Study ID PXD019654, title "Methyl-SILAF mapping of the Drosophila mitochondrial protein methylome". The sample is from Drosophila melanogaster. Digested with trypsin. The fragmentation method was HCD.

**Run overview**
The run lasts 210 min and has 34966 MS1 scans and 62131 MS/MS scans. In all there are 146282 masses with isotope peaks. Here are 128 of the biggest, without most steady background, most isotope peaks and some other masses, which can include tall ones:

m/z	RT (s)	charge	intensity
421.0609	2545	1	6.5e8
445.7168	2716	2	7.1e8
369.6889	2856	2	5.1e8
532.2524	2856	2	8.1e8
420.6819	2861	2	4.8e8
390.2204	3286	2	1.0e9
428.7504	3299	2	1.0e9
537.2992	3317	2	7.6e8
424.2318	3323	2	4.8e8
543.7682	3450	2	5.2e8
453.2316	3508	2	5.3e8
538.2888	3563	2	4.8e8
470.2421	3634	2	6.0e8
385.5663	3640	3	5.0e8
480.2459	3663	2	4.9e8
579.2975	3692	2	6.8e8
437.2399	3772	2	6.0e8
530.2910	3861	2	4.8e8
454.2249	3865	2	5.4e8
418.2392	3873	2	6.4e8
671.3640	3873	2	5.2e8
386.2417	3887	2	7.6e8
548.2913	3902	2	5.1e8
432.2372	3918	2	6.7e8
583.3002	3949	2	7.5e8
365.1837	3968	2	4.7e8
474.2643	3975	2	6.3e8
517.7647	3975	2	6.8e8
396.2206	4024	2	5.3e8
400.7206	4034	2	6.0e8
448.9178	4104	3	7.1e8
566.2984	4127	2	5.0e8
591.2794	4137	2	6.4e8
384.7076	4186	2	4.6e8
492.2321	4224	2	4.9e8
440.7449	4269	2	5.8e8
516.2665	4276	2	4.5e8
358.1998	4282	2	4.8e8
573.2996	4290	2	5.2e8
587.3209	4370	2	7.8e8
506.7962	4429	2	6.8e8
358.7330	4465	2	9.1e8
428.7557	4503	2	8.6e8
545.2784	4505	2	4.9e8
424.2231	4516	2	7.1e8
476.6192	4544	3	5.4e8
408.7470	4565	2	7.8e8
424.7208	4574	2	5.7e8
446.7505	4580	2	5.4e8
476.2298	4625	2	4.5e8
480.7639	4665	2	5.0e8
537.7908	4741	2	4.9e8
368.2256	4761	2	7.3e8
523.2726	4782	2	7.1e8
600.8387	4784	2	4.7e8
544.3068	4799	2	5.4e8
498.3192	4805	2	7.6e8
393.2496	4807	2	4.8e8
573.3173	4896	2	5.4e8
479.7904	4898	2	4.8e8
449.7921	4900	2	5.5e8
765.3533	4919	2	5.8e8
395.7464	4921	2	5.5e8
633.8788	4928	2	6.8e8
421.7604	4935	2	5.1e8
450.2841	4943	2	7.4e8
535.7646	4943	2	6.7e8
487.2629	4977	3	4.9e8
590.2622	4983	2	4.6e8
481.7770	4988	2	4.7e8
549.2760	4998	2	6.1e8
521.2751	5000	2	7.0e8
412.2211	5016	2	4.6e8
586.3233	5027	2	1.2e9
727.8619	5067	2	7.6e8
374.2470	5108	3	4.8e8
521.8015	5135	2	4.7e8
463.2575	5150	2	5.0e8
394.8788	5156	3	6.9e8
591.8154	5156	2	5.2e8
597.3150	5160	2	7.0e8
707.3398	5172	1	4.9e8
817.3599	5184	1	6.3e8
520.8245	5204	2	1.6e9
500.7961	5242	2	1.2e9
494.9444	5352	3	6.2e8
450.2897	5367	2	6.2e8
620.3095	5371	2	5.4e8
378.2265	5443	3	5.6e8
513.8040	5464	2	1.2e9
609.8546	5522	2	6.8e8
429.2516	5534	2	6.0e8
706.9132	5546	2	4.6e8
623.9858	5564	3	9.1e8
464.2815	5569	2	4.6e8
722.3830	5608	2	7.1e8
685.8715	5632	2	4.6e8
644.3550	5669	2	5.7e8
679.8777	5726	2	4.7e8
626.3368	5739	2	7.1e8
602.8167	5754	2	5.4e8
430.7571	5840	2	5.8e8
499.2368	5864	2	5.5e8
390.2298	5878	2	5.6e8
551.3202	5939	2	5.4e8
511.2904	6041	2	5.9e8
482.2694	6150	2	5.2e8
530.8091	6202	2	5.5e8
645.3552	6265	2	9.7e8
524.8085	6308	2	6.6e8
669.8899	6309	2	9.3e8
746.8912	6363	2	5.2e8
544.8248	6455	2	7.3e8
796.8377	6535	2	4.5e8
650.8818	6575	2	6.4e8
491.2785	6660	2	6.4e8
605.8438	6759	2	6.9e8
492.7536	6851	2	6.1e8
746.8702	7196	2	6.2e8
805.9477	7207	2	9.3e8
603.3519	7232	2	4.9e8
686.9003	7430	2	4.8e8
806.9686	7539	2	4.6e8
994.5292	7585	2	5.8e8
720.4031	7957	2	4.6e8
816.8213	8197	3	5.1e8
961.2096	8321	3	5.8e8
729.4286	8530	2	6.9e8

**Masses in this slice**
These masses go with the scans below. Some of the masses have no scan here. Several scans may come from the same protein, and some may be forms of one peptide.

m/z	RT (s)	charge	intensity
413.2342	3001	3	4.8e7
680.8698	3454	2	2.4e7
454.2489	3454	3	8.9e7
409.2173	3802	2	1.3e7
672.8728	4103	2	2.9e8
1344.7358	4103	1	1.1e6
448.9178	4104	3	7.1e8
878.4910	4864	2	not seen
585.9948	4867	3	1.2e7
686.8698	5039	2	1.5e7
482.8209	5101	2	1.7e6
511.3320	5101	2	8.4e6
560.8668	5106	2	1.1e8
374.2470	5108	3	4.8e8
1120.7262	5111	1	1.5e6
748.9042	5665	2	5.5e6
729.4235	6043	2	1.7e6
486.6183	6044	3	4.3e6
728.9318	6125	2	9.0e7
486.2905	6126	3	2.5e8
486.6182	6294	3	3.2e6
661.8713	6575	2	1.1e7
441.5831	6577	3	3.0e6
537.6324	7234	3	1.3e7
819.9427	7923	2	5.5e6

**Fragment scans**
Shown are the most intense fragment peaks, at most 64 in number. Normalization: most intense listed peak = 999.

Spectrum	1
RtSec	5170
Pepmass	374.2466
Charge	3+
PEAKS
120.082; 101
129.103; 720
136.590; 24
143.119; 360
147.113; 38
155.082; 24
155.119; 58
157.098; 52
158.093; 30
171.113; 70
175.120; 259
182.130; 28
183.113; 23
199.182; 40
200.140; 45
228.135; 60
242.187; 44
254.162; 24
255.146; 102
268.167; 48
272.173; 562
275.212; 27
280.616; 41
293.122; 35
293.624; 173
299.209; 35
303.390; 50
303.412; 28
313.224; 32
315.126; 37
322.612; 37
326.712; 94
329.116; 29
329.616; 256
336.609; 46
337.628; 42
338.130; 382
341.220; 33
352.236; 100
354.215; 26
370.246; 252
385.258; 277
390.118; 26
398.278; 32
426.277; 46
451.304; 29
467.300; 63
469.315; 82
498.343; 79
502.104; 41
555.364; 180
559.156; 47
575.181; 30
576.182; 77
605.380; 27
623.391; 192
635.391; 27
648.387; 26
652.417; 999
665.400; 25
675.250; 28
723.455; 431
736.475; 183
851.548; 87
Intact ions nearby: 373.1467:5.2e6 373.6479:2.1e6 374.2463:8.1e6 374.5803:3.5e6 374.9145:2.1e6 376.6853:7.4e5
Ion assignments: 175.12 (y1 +R) | 272.17 (y2 +P) | 136.59 (y2++) | 385.26 (y3 +I) | 498.34 (y4 +I) | 555.36 (y5 +G) | 652.42 (y6 +P) | 326.71 (y6++) | 723.46 (y7 +A) | 851.55 (y8 +K) | 426.28 (y8++) | 157.10 (b2 +VG) | 398.28 (b4 +IK) | 469.32 (b5 +A) | 623.39 (b7 +PG) | 736.48 (b8 +I) | 158.09 (y1-NH3) | 254.16 (y2-H2O) | 255.15 (y2-NH3) | 635.39 (y6-NH3) | 451.30 (b5-H2O) | 605.38 (b7-H2O) | 129.10 (a2) | 242.19 (a3) | 143.12 (internal GI-CO) | 155.08 (internal PG) | 171.11 (internal GI) | 200.14 (internal KA) | 268.17 (internal PGI) | 299.21 (internal GIK) | 313.22 (internal IKA) | 354.22 (internal KAPG) | 370.25 (internal GIKA)
Candidates:
1. VGIKAPGIIPR [firm]

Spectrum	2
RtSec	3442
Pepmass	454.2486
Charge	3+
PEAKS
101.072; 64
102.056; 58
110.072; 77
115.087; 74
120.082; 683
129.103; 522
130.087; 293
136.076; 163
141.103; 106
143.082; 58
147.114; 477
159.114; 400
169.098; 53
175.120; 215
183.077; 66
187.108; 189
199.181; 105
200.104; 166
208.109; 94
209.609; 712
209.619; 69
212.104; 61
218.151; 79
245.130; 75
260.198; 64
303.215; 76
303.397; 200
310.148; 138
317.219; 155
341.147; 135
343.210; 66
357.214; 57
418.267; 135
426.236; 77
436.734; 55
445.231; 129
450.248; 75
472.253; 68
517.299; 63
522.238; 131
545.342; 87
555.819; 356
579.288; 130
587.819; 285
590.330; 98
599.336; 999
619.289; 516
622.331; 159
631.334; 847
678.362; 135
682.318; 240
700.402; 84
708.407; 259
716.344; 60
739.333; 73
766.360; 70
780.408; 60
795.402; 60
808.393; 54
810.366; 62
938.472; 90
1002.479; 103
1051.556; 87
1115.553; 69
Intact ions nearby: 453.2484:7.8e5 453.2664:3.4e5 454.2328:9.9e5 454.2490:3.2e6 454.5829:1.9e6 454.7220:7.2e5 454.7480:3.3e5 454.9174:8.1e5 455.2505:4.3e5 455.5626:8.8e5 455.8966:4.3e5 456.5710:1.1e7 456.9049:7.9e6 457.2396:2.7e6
Ion assignments: 147.11 (y1 +K) | 260.20 (y2 +I) | 317.22 (y3 +G) | 159.11 (y3++) | 418.27 (y4 +T) | 587.82 (y10++) | 631.33 (y11++ +S) | 187.11 (b2 +VS) | 129.10 (y1-H2O) | 130.09 (y1-NH3) | 555.82 (y10-CH4SO++) | 599.34 (y11-CH4SO++) | 622.33 (y11-H2O++) | 169.10 (b2-H2O) | 343.21 (internal SVR) | 472.25 (internal SVRE) | 101.07 (immonium Q) | 102.06 (immonium E)
Candidates:
1. VSVREPM(+15.99)QTGIK [firm]

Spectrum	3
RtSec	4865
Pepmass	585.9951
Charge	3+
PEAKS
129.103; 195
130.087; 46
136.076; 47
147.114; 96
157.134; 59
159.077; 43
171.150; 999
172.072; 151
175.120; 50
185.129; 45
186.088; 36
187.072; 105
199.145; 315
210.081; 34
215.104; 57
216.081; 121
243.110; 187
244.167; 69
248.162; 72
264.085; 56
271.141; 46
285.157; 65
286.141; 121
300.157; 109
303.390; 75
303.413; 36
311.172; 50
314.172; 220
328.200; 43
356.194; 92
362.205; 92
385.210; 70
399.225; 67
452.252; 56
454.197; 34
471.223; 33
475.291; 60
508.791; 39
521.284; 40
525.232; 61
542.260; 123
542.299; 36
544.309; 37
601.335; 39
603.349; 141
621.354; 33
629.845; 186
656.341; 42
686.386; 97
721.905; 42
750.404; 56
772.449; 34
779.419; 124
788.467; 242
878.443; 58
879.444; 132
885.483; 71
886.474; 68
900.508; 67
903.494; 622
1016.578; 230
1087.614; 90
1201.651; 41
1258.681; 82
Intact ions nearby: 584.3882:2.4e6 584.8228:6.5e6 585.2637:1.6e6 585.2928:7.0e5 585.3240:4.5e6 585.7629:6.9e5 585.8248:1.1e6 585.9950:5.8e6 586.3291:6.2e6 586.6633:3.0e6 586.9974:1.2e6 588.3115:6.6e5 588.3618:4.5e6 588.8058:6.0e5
Ion assignments: 147.11 (y1 +K) | 248.16 (y2 +T) | 362.21 (y3 +N) | 475.29 (y4 +I) | 603.35 (y6 +GA) | 788.47 (y8 +GK) | 903.49 (y9 +D) | 452.25 (y9++) | 1016.58 (y10 +I) | 508.79 (y10++) | 1087.61 (y11 +A) | 544.31 (y11++) | 1201.65 (y12 +N) | 601.34 (y12++) | 1258.68 (y13 +G) | 629.85 (y13++) | 686.39 (y14++ +L) | 721.91 (y15++ +A) | 779.42 (y16++ +D) | 199.15 (b2 +VV) | 314.17 (b3 +D) | 385.21 (b4 +A) | 129.10 (y1-H2O) | 130.09 (y1-NH3) | 885.48 (y9-H2O) | 886.47 (y9-NH3) | 171.15 (a2) | 157.13 (internal AL-CO) | 159.08 (internal DA-CO) | 172.07 (internal GN) | 185.13 (internal AL) | 186.09 (internal NA) | 187.07 (internal DA) | 215.10 (internal VD) | 243.11 (internal GNA) | 285.16 (internal LGN) | 286.14 (internal VDA) | 300.16 (internal DAL) | 356.19 (internal ALGN) | 399.23 (internal VDAL)
Candidates:
1. VVDALGNAIDGKGAINTK [firm]

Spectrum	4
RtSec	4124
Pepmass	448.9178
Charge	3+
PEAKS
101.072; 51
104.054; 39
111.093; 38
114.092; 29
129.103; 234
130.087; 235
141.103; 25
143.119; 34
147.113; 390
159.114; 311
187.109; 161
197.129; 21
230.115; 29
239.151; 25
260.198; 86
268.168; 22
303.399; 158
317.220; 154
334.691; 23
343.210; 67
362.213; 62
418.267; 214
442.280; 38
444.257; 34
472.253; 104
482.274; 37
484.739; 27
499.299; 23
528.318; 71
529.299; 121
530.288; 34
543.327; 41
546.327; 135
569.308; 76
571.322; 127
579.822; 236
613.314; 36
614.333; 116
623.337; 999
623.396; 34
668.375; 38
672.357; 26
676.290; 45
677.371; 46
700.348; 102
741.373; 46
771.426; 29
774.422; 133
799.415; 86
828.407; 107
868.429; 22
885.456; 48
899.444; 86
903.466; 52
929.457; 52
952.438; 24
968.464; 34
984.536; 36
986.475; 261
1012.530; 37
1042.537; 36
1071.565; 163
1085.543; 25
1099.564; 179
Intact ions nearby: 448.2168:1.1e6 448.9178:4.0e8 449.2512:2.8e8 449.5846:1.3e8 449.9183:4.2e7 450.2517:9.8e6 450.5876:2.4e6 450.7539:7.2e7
Against scan 2, the neutral mass is about 15.99 Da lighter. The peaks in common include scan 2's b2, y1, y2, y3, y3++ and y4. Shifted by that mass, divided by the ion's charge: that scan's y10++ to 579.82, y11++ to 623.34.
Ion assignments: 147.11 (y1 +K) | 260.20 (y2 +I) | 317.22 (y3 +G) | 159.11 (y3++) | 418.27 (y4 +T) | 546.33 (y5 +Q) | 677.37 (y6 +M) | 774.42 (y7 +P) | 903.47 (y8 +E) | 530.29 (y9++ +R) | 579.82 (y10++ +V) | 623.34 (y11++ +S) | 187.11 (b2 +VS) | 442.28 (b4 +VR) | 571.32 (b5 +E) | 668.38 (b6 +P) | 334.69 (b6++) | 799.42 (b7 +M) | 1085.54 (b10 +QTG) | 129.10 (y1-H2O) | 130.09 (y1-NH3) | 528.32 (y5-H2O) | 529.30 (y5-NH3) | 885.46 (y8-H2O) | 1042.54 (y9-NH3) | 614.33 (y11-H2O++) | 268.17 (b3-H2O) | 543.33 (a5) | 771.43 (a7) | 230.12 (internal QT) | 343.21 (internal SVR) | 472.25 (internal SVRE) | 482.27 (internal VREP) | 101.07 (immonium Q) | 104.05 (immonium M)
Candidates:
1. VSVREPMQTGIK [firm]

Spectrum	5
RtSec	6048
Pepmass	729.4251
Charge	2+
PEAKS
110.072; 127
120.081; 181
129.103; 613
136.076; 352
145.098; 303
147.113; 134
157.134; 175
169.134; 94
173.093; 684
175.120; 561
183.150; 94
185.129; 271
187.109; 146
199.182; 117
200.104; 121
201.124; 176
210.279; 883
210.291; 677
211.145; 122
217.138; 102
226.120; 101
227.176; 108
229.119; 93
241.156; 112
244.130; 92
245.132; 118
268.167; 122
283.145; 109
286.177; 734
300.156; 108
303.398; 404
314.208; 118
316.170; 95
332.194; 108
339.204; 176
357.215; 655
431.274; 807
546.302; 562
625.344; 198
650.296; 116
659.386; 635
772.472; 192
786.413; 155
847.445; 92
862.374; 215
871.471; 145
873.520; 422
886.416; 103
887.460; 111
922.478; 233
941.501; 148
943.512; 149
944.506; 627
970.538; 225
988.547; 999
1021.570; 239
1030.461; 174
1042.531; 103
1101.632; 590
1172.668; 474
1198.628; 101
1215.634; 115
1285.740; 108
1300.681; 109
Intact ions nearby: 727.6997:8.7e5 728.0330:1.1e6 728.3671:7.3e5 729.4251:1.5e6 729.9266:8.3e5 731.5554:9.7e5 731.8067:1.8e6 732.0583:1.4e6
Ion assignments: 175.12 (y1 +R) | 431.27 (y3 +QK) | 546.30 (y4 +N(+0.98)) | 659.39 (y5 +I) | 772.47 (y6 +I) | 873.52 (y7 +T) | 988.55 (y8 +D) | 1101.63 (y9 +I) | 1172.67 (y10 +A) | 173.09 (b2 +TA) | 286.18 (b3 +L) | 357.22 (b4 +A) | 970.54 (y8-H2O) | 268.17 (b3-H2O) | 339.20 (b4-H2O) | 145.10 (a2) | 157.13 (internal AL-CO) | 185.13 (internal AL) | 199.18 (internal II-CO) | 201.12 (internal ID-CO) | 227.18 (internal II) | 229.12 (internal ID) | 300.16 (internal AID)
Candidates:
1. TALAIDTIIN(+0.98)QKR [firm]

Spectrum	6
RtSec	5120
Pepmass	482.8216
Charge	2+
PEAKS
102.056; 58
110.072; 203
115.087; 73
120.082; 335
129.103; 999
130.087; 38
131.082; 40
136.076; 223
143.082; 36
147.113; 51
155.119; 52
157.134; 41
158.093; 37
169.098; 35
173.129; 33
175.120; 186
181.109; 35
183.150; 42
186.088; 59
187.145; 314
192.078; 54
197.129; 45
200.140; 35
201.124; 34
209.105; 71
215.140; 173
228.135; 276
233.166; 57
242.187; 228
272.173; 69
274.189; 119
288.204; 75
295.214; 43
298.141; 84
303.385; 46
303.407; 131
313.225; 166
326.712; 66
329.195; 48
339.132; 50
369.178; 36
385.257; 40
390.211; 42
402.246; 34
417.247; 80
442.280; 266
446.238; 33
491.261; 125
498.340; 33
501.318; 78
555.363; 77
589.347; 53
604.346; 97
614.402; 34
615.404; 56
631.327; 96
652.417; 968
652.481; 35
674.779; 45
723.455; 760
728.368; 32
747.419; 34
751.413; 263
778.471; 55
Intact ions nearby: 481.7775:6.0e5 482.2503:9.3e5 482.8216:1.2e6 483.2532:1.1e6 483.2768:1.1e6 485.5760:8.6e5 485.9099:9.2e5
Relative to scan 1, the neutral mass is about 156.09 Da lighter. Shared peaks include that scan's y1, y2, y3, y4, y5, y6, y6++ and y7. Shifted by that mass: scan 1's b4 to 242.19 (b2 here), b5 to 313.23 (b3 here).
Ion assignments: 175.12 (y1 +R) | 272.17 (y2 +P) | 385.26 (y3 +I) | 498.34 (y4 +I) | 555.36 (y5 +G) | 652.42 (y6 +P) | 326.71 (y6++) | 723.46 (y7 +A) | 242.19 (b2 +IK) | 313.23 (b3 +A) | 158.09 (y1-NH3) | 295.21 (b3-H2O) | 197.13 (b4-NH3++)
Candidates:
1. IKAPGIIPR [firm]

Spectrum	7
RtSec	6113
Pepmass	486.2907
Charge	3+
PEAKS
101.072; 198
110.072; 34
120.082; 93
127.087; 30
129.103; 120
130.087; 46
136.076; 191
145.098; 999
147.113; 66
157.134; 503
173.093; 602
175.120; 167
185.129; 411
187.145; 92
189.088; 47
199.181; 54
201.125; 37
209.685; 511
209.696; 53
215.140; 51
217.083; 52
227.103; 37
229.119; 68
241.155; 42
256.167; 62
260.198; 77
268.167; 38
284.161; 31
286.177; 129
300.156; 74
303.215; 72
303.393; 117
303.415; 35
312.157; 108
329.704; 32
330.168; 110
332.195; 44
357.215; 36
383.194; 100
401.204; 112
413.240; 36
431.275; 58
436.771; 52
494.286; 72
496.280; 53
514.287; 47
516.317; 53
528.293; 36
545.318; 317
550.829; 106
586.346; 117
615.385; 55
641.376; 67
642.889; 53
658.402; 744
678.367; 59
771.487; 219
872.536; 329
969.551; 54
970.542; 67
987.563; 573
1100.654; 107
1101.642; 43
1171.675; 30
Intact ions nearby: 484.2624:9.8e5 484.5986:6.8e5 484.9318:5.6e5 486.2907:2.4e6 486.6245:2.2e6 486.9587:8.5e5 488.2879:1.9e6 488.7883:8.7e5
Relative to scan 5, this peptide measures about 0.99 Da lighter. Shared peaks include scan 5's b2, b3, b4, y1 and y3. Shifted by that mass: that scan's y4 to 545.32, y5 to 658.40, y6 to 771.49, y7 to 872.54, y8 to 987.56.
Ion assignments: 175.12 (y1 +R) | 303.22 (y2 +K) | 431.28 (y3 +Q) | 545.32 (y4 +N) | 658.40 (y5 +I) | 329.70 (y5++) | 771.49 (y6 +I) | 872.54 (y7 +T) | 436.77 (y7++) | 987.56 (y8 +D) | 494.29 (y8++) | 1100.65 (y9 +I) | 550.83 (y9++) | 1171.68 (y10 +A) | 586.35 (y10++) | 642.89 (y11++ +L) | 173.09 (b2 +TA) | 286.18 (b3 +L) | 357.22 (b4 +A) | 528.29 (y4-NH3) | 641.38 (y5-NH3) | 969.55 (y8-H2O) | 970.54 (y8-NH3) | 268.17 (b3-H2O) | 145.10 (a2) | 157.13 (internal AL-CO) | 185.13 (internal AL) | 187.15 (internal TI-CO) | 189.09 (internal DT-CO) | 201.13 (internal ID-CO) | 215.14 (internal TI) | 217.08 (internal DT) | 229.12 (internal ID) | 256.17 (internal ALA) | 300.16 (internal AID) | 312.16 (internal IDT-H2O) | 330.17 (internal IDT) | 401.20 (internal AIDT) | 413.24 (internal LAID) | 101.07 (immonium Q)
Candidates:
1. TALAIDTIINQKR [firm]

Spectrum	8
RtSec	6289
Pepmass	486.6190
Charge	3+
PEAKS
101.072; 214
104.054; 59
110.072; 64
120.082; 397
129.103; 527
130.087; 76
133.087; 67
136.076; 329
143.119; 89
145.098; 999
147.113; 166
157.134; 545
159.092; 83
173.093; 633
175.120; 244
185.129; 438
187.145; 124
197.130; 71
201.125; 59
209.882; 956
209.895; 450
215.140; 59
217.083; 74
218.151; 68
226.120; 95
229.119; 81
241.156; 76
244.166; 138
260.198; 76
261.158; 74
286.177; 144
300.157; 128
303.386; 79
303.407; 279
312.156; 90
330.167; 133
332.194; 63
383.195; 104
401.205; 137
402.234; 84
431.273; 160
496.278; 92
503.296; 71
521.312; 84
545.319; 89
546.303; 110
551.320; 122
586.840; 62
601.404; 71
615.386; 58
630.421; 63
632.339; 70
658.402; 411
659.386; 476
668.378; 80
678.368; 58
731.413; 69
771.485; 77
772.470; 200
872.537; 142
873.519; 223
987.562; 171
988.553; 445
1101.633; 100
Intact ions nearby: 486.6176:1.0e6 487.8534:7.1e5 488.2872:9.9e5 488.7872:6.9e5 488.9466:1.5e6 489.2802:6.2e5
The same neutral mass as scan 5, in a different charge state, but 4 min later. Recurring here: scan 5's y1, y3, y4, y5, y6, y7, y8 and y9.
Ion assignments: 175.12 (y1 +R) | 431.27 (y3 +QK) | 546.30 (y4 +N(+0.98)) | 659.39 (y5 +I) | 772.47 (y6 +I) | 873.52 (y7 +T) | 988.55 (y8 +D) | 1101.63 (y9 +I) | 551.32 (y9++) | 586.84 (y10++ +A) | 173.09 (b2 +TA) | 286.18 (b3 +L) | 145.10 (a2) | 300.16 (internal AID) | 312.16 (internal IDT-H2O) | 330.17 (internal IDT) | 401.21 (internal AIDT) | 101.07 (immonium Q)
Candidates:
1. TALAIDTIIN(+0.98)QKR [good]

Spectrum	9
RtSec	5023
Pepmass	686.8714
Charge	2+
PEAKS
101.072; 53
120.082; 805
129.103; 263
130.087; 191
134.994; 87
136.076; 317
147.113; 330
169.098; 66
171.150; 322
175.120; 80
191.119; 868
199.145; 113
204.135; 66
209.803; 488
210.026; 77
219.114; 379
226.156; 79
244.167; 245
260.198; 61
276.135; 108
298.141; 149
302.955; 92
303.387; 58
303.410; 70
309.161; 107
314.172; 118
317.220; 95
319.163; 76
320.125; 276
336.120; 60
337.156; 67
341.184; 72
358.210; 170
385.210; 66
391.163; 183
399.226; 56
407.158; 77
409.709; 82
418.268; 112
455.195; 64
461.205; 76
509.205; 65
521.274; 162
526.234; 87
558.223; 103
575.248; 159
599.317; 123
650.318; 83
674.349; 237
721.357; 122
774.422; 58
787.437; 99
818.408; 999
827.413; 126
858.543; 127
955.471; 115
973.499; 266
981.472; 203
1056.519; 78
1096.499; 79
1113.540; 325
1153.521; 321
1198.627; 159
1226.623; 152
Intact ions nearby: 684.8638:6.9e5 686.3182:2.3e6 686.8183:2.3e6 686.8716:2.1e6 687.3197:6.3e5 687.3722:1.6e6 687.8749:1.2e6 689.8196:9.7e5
Against scan 4, this peptide measures about 28.00 Da heavier. Recurring here: scan 4's y1, y2, y3, y4 and y7. Shifted by that mass: scan 4's b5 to 599.32, b7 to 827.41, b10 to 1113.54.
Ion assignments: 147.11 (y1 +K) | 260.20 (y2 +I) | 317.22 (y3 +G) | 418.27 (y4 +T) | 774.42 (y7 +PMQ) | 314.17 (b3 +(+27.99)-VSV) | 599.32 (b5 +RE) | 827.41 (b7 +PM) | 955.47 (b8 +Q) | 1056.52 (b9 +T) | 1113.54 (b10 +G) | 1226.62 (b11 +I) | 129.10 (y1-H2O) | 130.09 (y1-NH3) | 1198.63 (a11) | 101.07 (immonium Q)
Candidates:
1. (+27.99)-VSVREPMQTGIK [fair]
2. VS(+27.99)VREPMQTGIK [speculative]
Localization is not certain.

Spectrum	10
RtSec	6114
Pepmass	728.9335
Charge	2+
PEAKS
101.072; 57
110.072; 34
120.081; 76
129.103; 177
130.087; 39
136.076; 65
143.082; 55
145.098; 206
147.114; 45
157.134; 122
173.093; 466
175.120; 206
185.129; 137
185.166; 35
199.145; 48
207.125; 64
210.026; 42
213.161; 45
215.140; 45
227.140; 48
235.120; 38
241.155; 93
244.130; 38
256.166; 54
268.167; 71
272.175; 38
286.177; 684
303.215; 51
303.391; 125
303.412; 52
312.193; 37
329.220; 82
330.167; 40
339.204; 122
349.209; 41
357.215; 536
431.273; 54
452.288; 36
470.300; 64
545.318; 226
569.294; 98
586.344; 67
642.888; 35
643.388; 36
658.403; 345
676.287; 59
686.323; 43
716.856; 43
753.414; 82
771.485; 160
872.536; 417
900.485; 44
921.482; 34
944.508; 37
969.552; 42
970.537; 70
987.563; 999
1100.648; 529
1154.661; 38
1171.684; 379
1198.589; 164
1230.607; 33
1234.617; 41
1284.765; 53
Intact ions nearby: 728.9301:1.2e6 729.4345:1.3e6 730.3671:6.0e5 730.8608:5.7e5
Same neutral mass as scan 7, in a different charge state and at about the same time. Shared peaks include that scan's y5, y6, y7, y8, y9, y10, y10++ and y11++.
Ion assignments: 175.12 (y1 +R) | 303.22 (y2 +K) | 431.27 (y3 +Q) | 545.32 (y4 +N) | 658.40 (y5 +I) | 771.49 (y6 +I) | 872.54 (y7 +T) | 987.56 (y8 +D) | 1100.65 (y9 +I) | 1171.68 (y10 +A) | 586.34 (y10++) | 1284.77 (y11 +L) | 642.89 (y11++) | 173.09 (b2 +TA) | 286.18 (b3 +L) | 357.22 (b4 +A) | 470.30 (b5 +I) | 969.55 (y8-H2O) | 970.54 (y8-NH3) | 268.17 (b3-H2O) | 339.20 (b4-H2O) | 452.29 (b5-H2O) | 145.10 (a2) | 329.22 (a4) | 157.13 (internal AL-CO) | 185.13 (internal AL) | 215.14 (internal TI) | 256.17 (internal ALA) | 330.17 (internal IDT) | 101.07 (immonium Q) | 643.39 (y11++ isotope)
Candidates:
1. TALAIDTIINQKR [firm]

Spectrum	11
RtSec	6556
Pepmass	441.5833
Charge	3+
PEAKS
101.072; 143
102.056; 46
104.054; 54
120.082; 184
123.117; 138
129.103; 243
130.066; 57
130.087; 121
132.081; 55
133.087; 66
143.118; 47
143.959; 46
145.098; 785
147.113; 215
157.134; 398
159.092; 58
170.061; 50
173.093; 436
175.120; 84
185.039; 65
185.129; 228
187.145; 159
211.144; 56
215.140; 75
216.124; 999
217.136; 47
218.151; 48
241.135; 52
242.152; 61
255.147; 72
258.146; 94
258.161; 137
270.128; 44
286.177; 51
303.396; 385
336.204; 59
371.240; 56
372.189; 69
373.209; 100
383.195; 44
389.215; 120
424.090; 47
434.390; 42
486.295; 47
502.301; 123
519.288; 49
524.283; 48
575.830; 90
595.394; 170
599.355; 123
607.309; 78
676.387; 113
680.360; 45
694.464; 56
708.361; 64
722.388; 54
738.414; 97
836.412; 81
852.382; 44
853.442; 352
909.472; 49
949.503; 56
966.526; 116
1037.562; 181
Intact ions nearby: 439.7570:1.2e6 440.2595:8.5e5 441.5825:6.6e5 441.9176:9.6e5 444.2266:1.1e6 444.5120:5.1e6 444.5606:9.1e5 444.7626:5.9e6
Against scan 7, this peptide measures about 134.12 Da lighter. The peaks in common include that scan's b2 and b3. Shifted by that mass, divided by the ion's charge: scan 7's y8 to 853.44 (y7 here), y9 to 966.53 (y8 here), y10 to 1037.56 (y9 here), y10++ to 519.29 (y9++ here), y11++ to 575.83 (y10++ here).
Ion assignments: 147.11 (y1 +K) | 389.22 (y3 +NQ) | 502.30 (y4 +I) | 853.44 (y7 +D(+21.98)TI) | 966.53 (y8 +I) | 1037.56 (y9 +A) | 519.29 (y9++) | 575.83 (y10++ +L) | 173.09 (b2 +TA) | 286.18 (b3 +L) | 607.31 (b6 +AID(+21.98)) | 708.36 (b7 +T) | 129.10 (y1-H2O) | 130.09 (y1-NH3) | 258.15 (y2-NH3) | 372.19 (y3-NH3) | 836.41 (y7-NH3) | 949.50 (y8-NH3) | 145.10 (a2) | 680.36 (a7) | 101.07 (immonium Q)
Candidates:
1. TALAIDTIINQK plus a sodium ion in place of a proton (+21.982 Da), site not determined [good]

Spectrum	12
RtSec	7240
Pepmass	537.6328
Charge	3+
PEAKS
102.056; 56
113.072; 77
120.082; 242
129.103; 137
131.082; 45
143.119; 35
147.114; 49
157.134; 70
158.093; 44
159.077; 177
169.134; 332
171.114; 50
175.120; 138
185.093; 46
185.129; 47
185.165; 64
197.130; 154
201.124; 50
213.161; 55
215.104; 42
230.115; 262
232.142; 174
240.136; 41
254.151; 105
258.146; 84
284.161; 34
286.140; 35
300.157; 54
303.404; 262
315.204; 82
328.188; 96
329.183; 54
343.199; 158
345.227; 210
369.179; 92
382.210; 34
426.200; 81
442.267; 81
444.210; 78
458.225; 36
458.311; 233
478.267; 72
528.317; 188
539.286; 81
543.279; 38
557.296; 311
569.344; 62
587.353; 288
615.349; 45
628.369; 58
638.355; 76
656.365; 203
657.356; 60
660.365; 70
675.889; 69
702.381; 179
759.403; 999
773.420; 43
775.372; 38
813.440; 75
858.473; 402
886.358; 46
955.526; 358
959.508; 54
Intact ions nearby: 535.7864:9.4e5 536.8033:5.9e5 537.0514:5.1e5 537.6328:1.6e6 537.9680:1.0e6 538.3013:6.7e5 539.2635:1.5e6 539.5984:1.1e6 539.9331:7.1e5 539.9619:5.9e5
Ion assignments: 175.12 (y1 +R) | 232.14 (y2 +G) | 345.23 (y3 +L) | 458.31 (y4 +L) | 587.35 (y5 +E) | 702.38 (y6 +D) | 759.40 (y7 +G) | 858.47 (y8 +V) | 955.53 (y9 +P) | 478.27 (y9++) | 159.08 (b2 +TG) | 230.12 (b3 +A) | 343.20 (b4 +I) | 442.27 (b5 +V) | 557.30 (b6 +D) | 656.37 (b7 +V) | 158.09 (y1-NH3) | 569.34 (y5-H2O) | 539.29 (b6-H2O) | 638.36 (b7-H2O) | 131.08 (a2) | 315.20 (a4) | 628.37 (a7) | 143.12 (internal LG-CO) | 157.13 (internal AI-CO) | 169.13 (internal VP-CO) | 171.11 (internal LG) | 185.13 (internal AI) | 185.17 (internal IV-CO) | 197.13 (internal VP) | 213.16 (internal IV) | 215.10 (internal VD) | 254.15 (internal PVG) | 328.19 (internal IVD) | 369.18 (internal PVGD) | 102.06 (immonium E)
Candidates:
1. TGAIVDVPVGDELLGR [firm]

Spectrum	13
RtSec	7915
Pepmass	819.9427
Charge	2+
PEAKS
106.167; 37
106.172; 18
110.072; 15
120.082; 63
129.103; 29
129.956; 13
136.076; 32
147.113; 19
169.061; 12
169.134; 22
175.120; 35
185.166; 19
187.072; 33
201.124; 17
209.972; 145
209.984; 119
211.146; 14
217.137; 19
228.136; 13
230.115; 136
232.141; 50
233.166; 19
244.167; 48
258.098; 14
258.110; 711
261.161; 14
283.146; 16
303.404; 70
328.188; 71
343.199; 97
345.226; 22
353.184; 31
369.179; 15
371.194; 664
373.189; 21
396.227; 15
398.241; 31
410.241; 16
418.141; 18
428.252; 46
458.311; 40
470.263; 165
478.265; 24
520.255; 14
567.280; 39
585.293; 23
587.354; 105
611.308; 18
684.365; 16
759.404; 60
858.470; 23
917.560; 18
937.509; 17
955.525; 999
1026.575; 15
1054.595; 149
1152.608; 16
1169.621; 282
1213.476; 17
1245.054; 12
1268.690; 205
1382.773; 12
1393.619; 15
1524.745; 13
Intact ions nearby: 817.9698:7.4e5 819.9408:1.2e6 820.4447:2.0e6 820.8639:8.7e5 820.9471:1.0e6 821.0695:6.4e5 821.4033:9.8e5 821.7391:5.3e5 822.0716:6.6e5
Relative to scan 12, the neutral mass is about 27.99 Da heavier. Recurring here: that scan's y2, y3, y4, y5, y7, y8, y9 and y9++. Shifted by that mass: that scan's b2 to 187.07, b3 to 258.11, b4 to 371.19, b5 to 470.26, b6 to 585.29.
Ion assignments: 175.12 (y1 +R) | 232.14 (y2 +G) | 345.23 (y3 +L) | 458.31 (y4 +L) | 587.35 (y5 +E) | 759.40 (y7 +GD) | 858.47 (y8 +V) | 955.53 (y9 +P) | 478.27 (y9++) | 1054.60 (y10 +V) | 1169.62 (y11 +D) | 1268.69 (y12 +V) | 187.07 (b2 +(+27.99)-TG) | 258.11 (b3 +A) | 371.19 (b4 +I) | 470.26 (b5 +V) | 585.29 (b6 +D) | 684.37 (b7 +V) | 937.51 (b10 +PVG) | 169.06 (b2-H2O) | 353.18 (b4-H2O) | 567.28 (b6-H2O) | 230.12 (a3) | 343.20 (a4) | 328.19 (internal IVD) | 369.18 (internal PVGD) | 611.31 (internal PVGDEL)
Candidates:
1. (+27.99)-TGAIVDVPVGDELLGR [good]

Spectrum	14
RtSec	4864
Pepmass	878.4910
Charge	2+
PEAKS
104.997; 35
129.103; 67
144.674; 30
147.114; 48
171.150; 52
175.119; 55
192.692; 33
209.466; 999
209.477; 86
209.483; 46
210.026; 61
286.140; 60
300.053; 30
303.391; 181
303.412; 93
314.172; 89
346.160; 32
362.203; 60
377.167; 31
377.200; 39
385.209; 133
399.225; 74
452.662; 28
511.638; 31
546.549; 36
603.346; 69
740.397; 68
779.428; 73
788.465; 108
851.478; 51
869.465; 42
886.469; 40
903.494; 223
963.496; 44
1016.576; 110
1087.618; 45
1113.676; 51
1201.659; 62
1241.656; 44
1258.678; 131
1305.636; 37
Same neutral mass as scan 3, at another charge and at about the same time. The peaks in common include that scan's y3, y6, y8, y9, y10, y11, y12 and y13.
Ion assignments: 147.11 (y1 +K) | 362.20 (y3 +NT) | 603.35 (y6 +GAI) | 788.47 (y8 +GK) | 903.49 (y9 +D) | 1016.58 (y10 +I) | 1087.62 (y11 +A) | 1201.66 (y12 +N) | 1258.68 (y13 +G) | 314.17 (b3 +VVD) | 385.21 (b4 +A) | 740.40 (b8) | 129.10 (y1-H2O) | 886.47 (y9-NH3) | 1241.66 (y13-NH3) | 171.15 (a2) | 286.14 (internal VDA) | 399.23 (internal VDAL)
Candidates:
1. VVDALGNAIDGKGAINTK [firm]

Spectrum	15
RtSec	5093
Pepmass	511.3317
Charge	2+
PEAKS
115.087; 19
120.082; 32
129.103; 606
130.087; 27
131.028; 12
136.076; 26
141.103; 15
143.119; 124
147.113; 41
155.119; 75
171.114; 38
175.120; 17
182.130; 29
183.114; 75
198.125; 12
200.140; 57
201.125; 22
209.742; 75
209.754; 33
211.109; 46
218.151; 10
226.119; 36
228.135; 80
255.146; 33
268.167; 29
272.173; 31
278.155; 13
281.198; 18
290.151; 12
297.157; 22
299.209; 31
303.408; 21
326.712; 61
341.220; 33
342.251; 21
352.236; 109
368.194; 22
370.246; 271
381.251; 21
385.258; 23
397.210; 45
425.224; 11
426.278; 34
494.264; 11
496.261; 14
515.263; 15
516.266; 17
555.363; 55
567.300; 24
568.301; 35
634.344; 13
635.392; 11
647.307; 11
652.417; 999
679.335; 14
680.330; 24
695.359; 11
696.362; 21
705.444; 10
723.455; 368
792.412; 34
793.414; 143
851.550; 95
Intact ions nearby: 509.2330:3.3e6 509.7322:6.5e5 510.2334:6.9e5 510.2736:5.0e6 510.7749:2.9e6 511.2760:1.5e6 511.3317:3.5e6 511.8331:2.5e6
Compared with scan 6, this peptide measures about 57.02 Da heavier. The two peak together, so the shorter may have broken off the longer in the ion source. Shared peaks include that scan's y1, y2, y3, y5, y6, y6++ and y7. Moved by the same mass: that scan's b2 to 299.21 (b3 here), b3 to 370.25 (b4 here).
Ion assignments: 175.12 (y1 +R) | 272.17 (y2 +P) | 385.26 (y3 +I) | 555.36 (y5 +GI) | 652.42 (y6 +P) | 326.71 (y6++) | 723.46 (y7 +A) | 851.55 (y8 +K) | 426.28 (y8++) | 171.11 (b2 +GI) | 299.21 (b3 +K) | 370.25 (b4 +A) | 255.15 (y2-NH3) | 635.39 (y6-NH3) | 281.20 (b3-H2O) | 352.24 (b4-H2O) | 143.12 (a2) | 342.25 (a4) | 200.14 (internal KA) | 226.12 (internal APG) | 268.17 (internal PGI) | 381.25 (internal PGII)
Candidates:
1. GIKAPGIIPR [firm]

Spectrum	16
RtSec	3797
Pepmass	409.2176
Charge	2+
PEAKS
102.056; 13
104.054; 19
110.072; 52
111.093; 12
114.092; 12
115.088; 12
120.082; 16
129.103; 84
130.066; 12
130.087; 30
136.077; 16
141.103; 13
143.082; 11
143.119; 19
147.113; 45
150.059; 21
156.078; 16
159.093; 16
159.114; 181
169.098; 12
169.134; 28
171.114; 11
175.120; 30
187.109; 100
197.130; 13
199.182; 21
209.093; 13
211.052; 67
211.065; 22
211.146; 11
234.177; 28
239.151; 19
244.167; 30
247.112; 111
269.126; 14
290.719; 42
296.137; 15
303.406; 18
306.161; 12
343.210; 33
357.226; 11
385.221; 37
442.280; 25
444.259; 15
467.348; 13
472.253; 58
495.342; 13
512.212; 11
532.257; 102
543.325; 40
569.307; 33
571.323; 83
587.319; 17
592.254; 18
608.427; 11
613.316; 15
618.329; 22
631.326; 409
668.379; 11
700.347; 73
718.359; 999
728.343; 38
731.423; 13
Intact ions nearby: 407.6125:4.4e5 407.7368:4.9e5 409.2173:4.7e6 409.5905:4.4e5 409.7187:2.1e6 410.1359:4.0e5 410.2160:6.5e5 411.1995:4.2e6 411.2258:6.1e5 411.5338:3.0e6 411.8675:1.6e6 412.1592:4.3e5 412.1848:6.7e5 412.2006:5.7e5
Compared with scan 4, this peptide measures about 527.31 Da lighter. Recurring here: scan 4's b2, b4, b5 and b6. Shifted by that mass: that scan's y6 to 150.06 (y1 here), y7 to 247.11 (y2 here).
Ion assignments: 150.06 (y1 +M) | 247.11 (y2 +P) | 532.26 (y4 +RE) | 631.33 (y5 +V) | 718.36 (y6 +S) | 187.11 (b2 +VS) | 442.28 (b4 +VR) | 571.32 (b5 +E) | 668.38 (b6 +P) | 613.32 (y5-H2O) | 700.35 (y6-H2O) | 169.10 (b2-H2O) | 159.11 (a2) | 543.33 (a5) | 343.21 (internal SVR) | 385.22 (internal VRE) | 472.25 (internal SVRE) | 102.06 (immonium E) | 104.05 (immonium M)
Candidates:
1. VSVREPM [firm]

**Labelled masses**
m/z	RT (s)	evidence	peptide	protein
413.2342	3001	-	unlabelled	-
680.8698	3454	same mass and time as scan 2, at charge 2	VSVREPM(+15.99)QTGIK	blw
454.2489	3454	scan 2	VSVREPM(+15.99)QTGIK	blw
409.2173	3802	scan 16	VSVREPM	blw
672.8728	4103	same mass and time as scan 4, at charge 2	VSVREPMQTGIK	blw
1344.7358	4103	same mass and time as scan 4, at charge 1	VSVREPMQTGIK	blw
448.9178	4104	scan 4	VSVREPMQTGIK	blw
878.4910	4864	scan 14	VVDALGNAIDGKGAINTK	blw
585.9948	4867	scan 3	VVDALGNAIDGKGAINTK	blw
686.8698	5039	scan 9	(+27.99)-VSVREPMQTGIK (uncertain)	blw, if the peptide is right
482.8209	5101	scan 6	IKAPGIIPR	blw
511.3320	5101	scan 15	GIKAPGIIPR	blw
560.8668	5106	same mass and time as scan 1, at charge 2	VGIKAPGIIPR	blw
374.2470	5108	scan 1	VGIKAPGIIPR	blw
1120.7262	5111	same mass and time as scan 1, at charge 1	VGIKAPGIIPR	blw
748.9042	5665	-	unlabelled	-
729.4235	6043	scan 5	TALAIDTIIN(+0.98)QKR	blw
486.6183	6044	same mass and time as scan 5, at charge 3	TALAIDTIIN(+0.98)QKR	blw
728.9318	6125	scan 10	TALAIDTIINQKR	blw
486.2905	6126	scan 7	TALAIDTIINQKR	blw
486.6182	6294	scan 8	TALAIDTIIN(+0.98)QKR	blw
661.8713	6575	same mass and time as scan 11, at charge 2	TALAIDTIINQK + a sodium ion in place of a proton (+21.982 Da) (site open)	blw
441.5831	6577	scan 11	TALAIDTIINQK + a sodium ion in place of a proton (+21.982 Da) (site open)	blw
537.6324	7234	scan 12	TGAIVDVPVGDELLGR	blw
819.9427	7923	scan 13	(+27.99)-TGAIVDVPVGDELLGR	blw

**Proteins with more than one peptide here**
- Scans 1, 2, 3, 4, 5, 6, 7, 8, 10, 11, 12, 13, 14, 15 and 16: 9 peptides of ATP synthase subunit alpha, mitochondrial (blw, P35381). These scans cover residues 133-166, 171-193 and 218-230 of its 552 residues. Scan 9 may belong here too.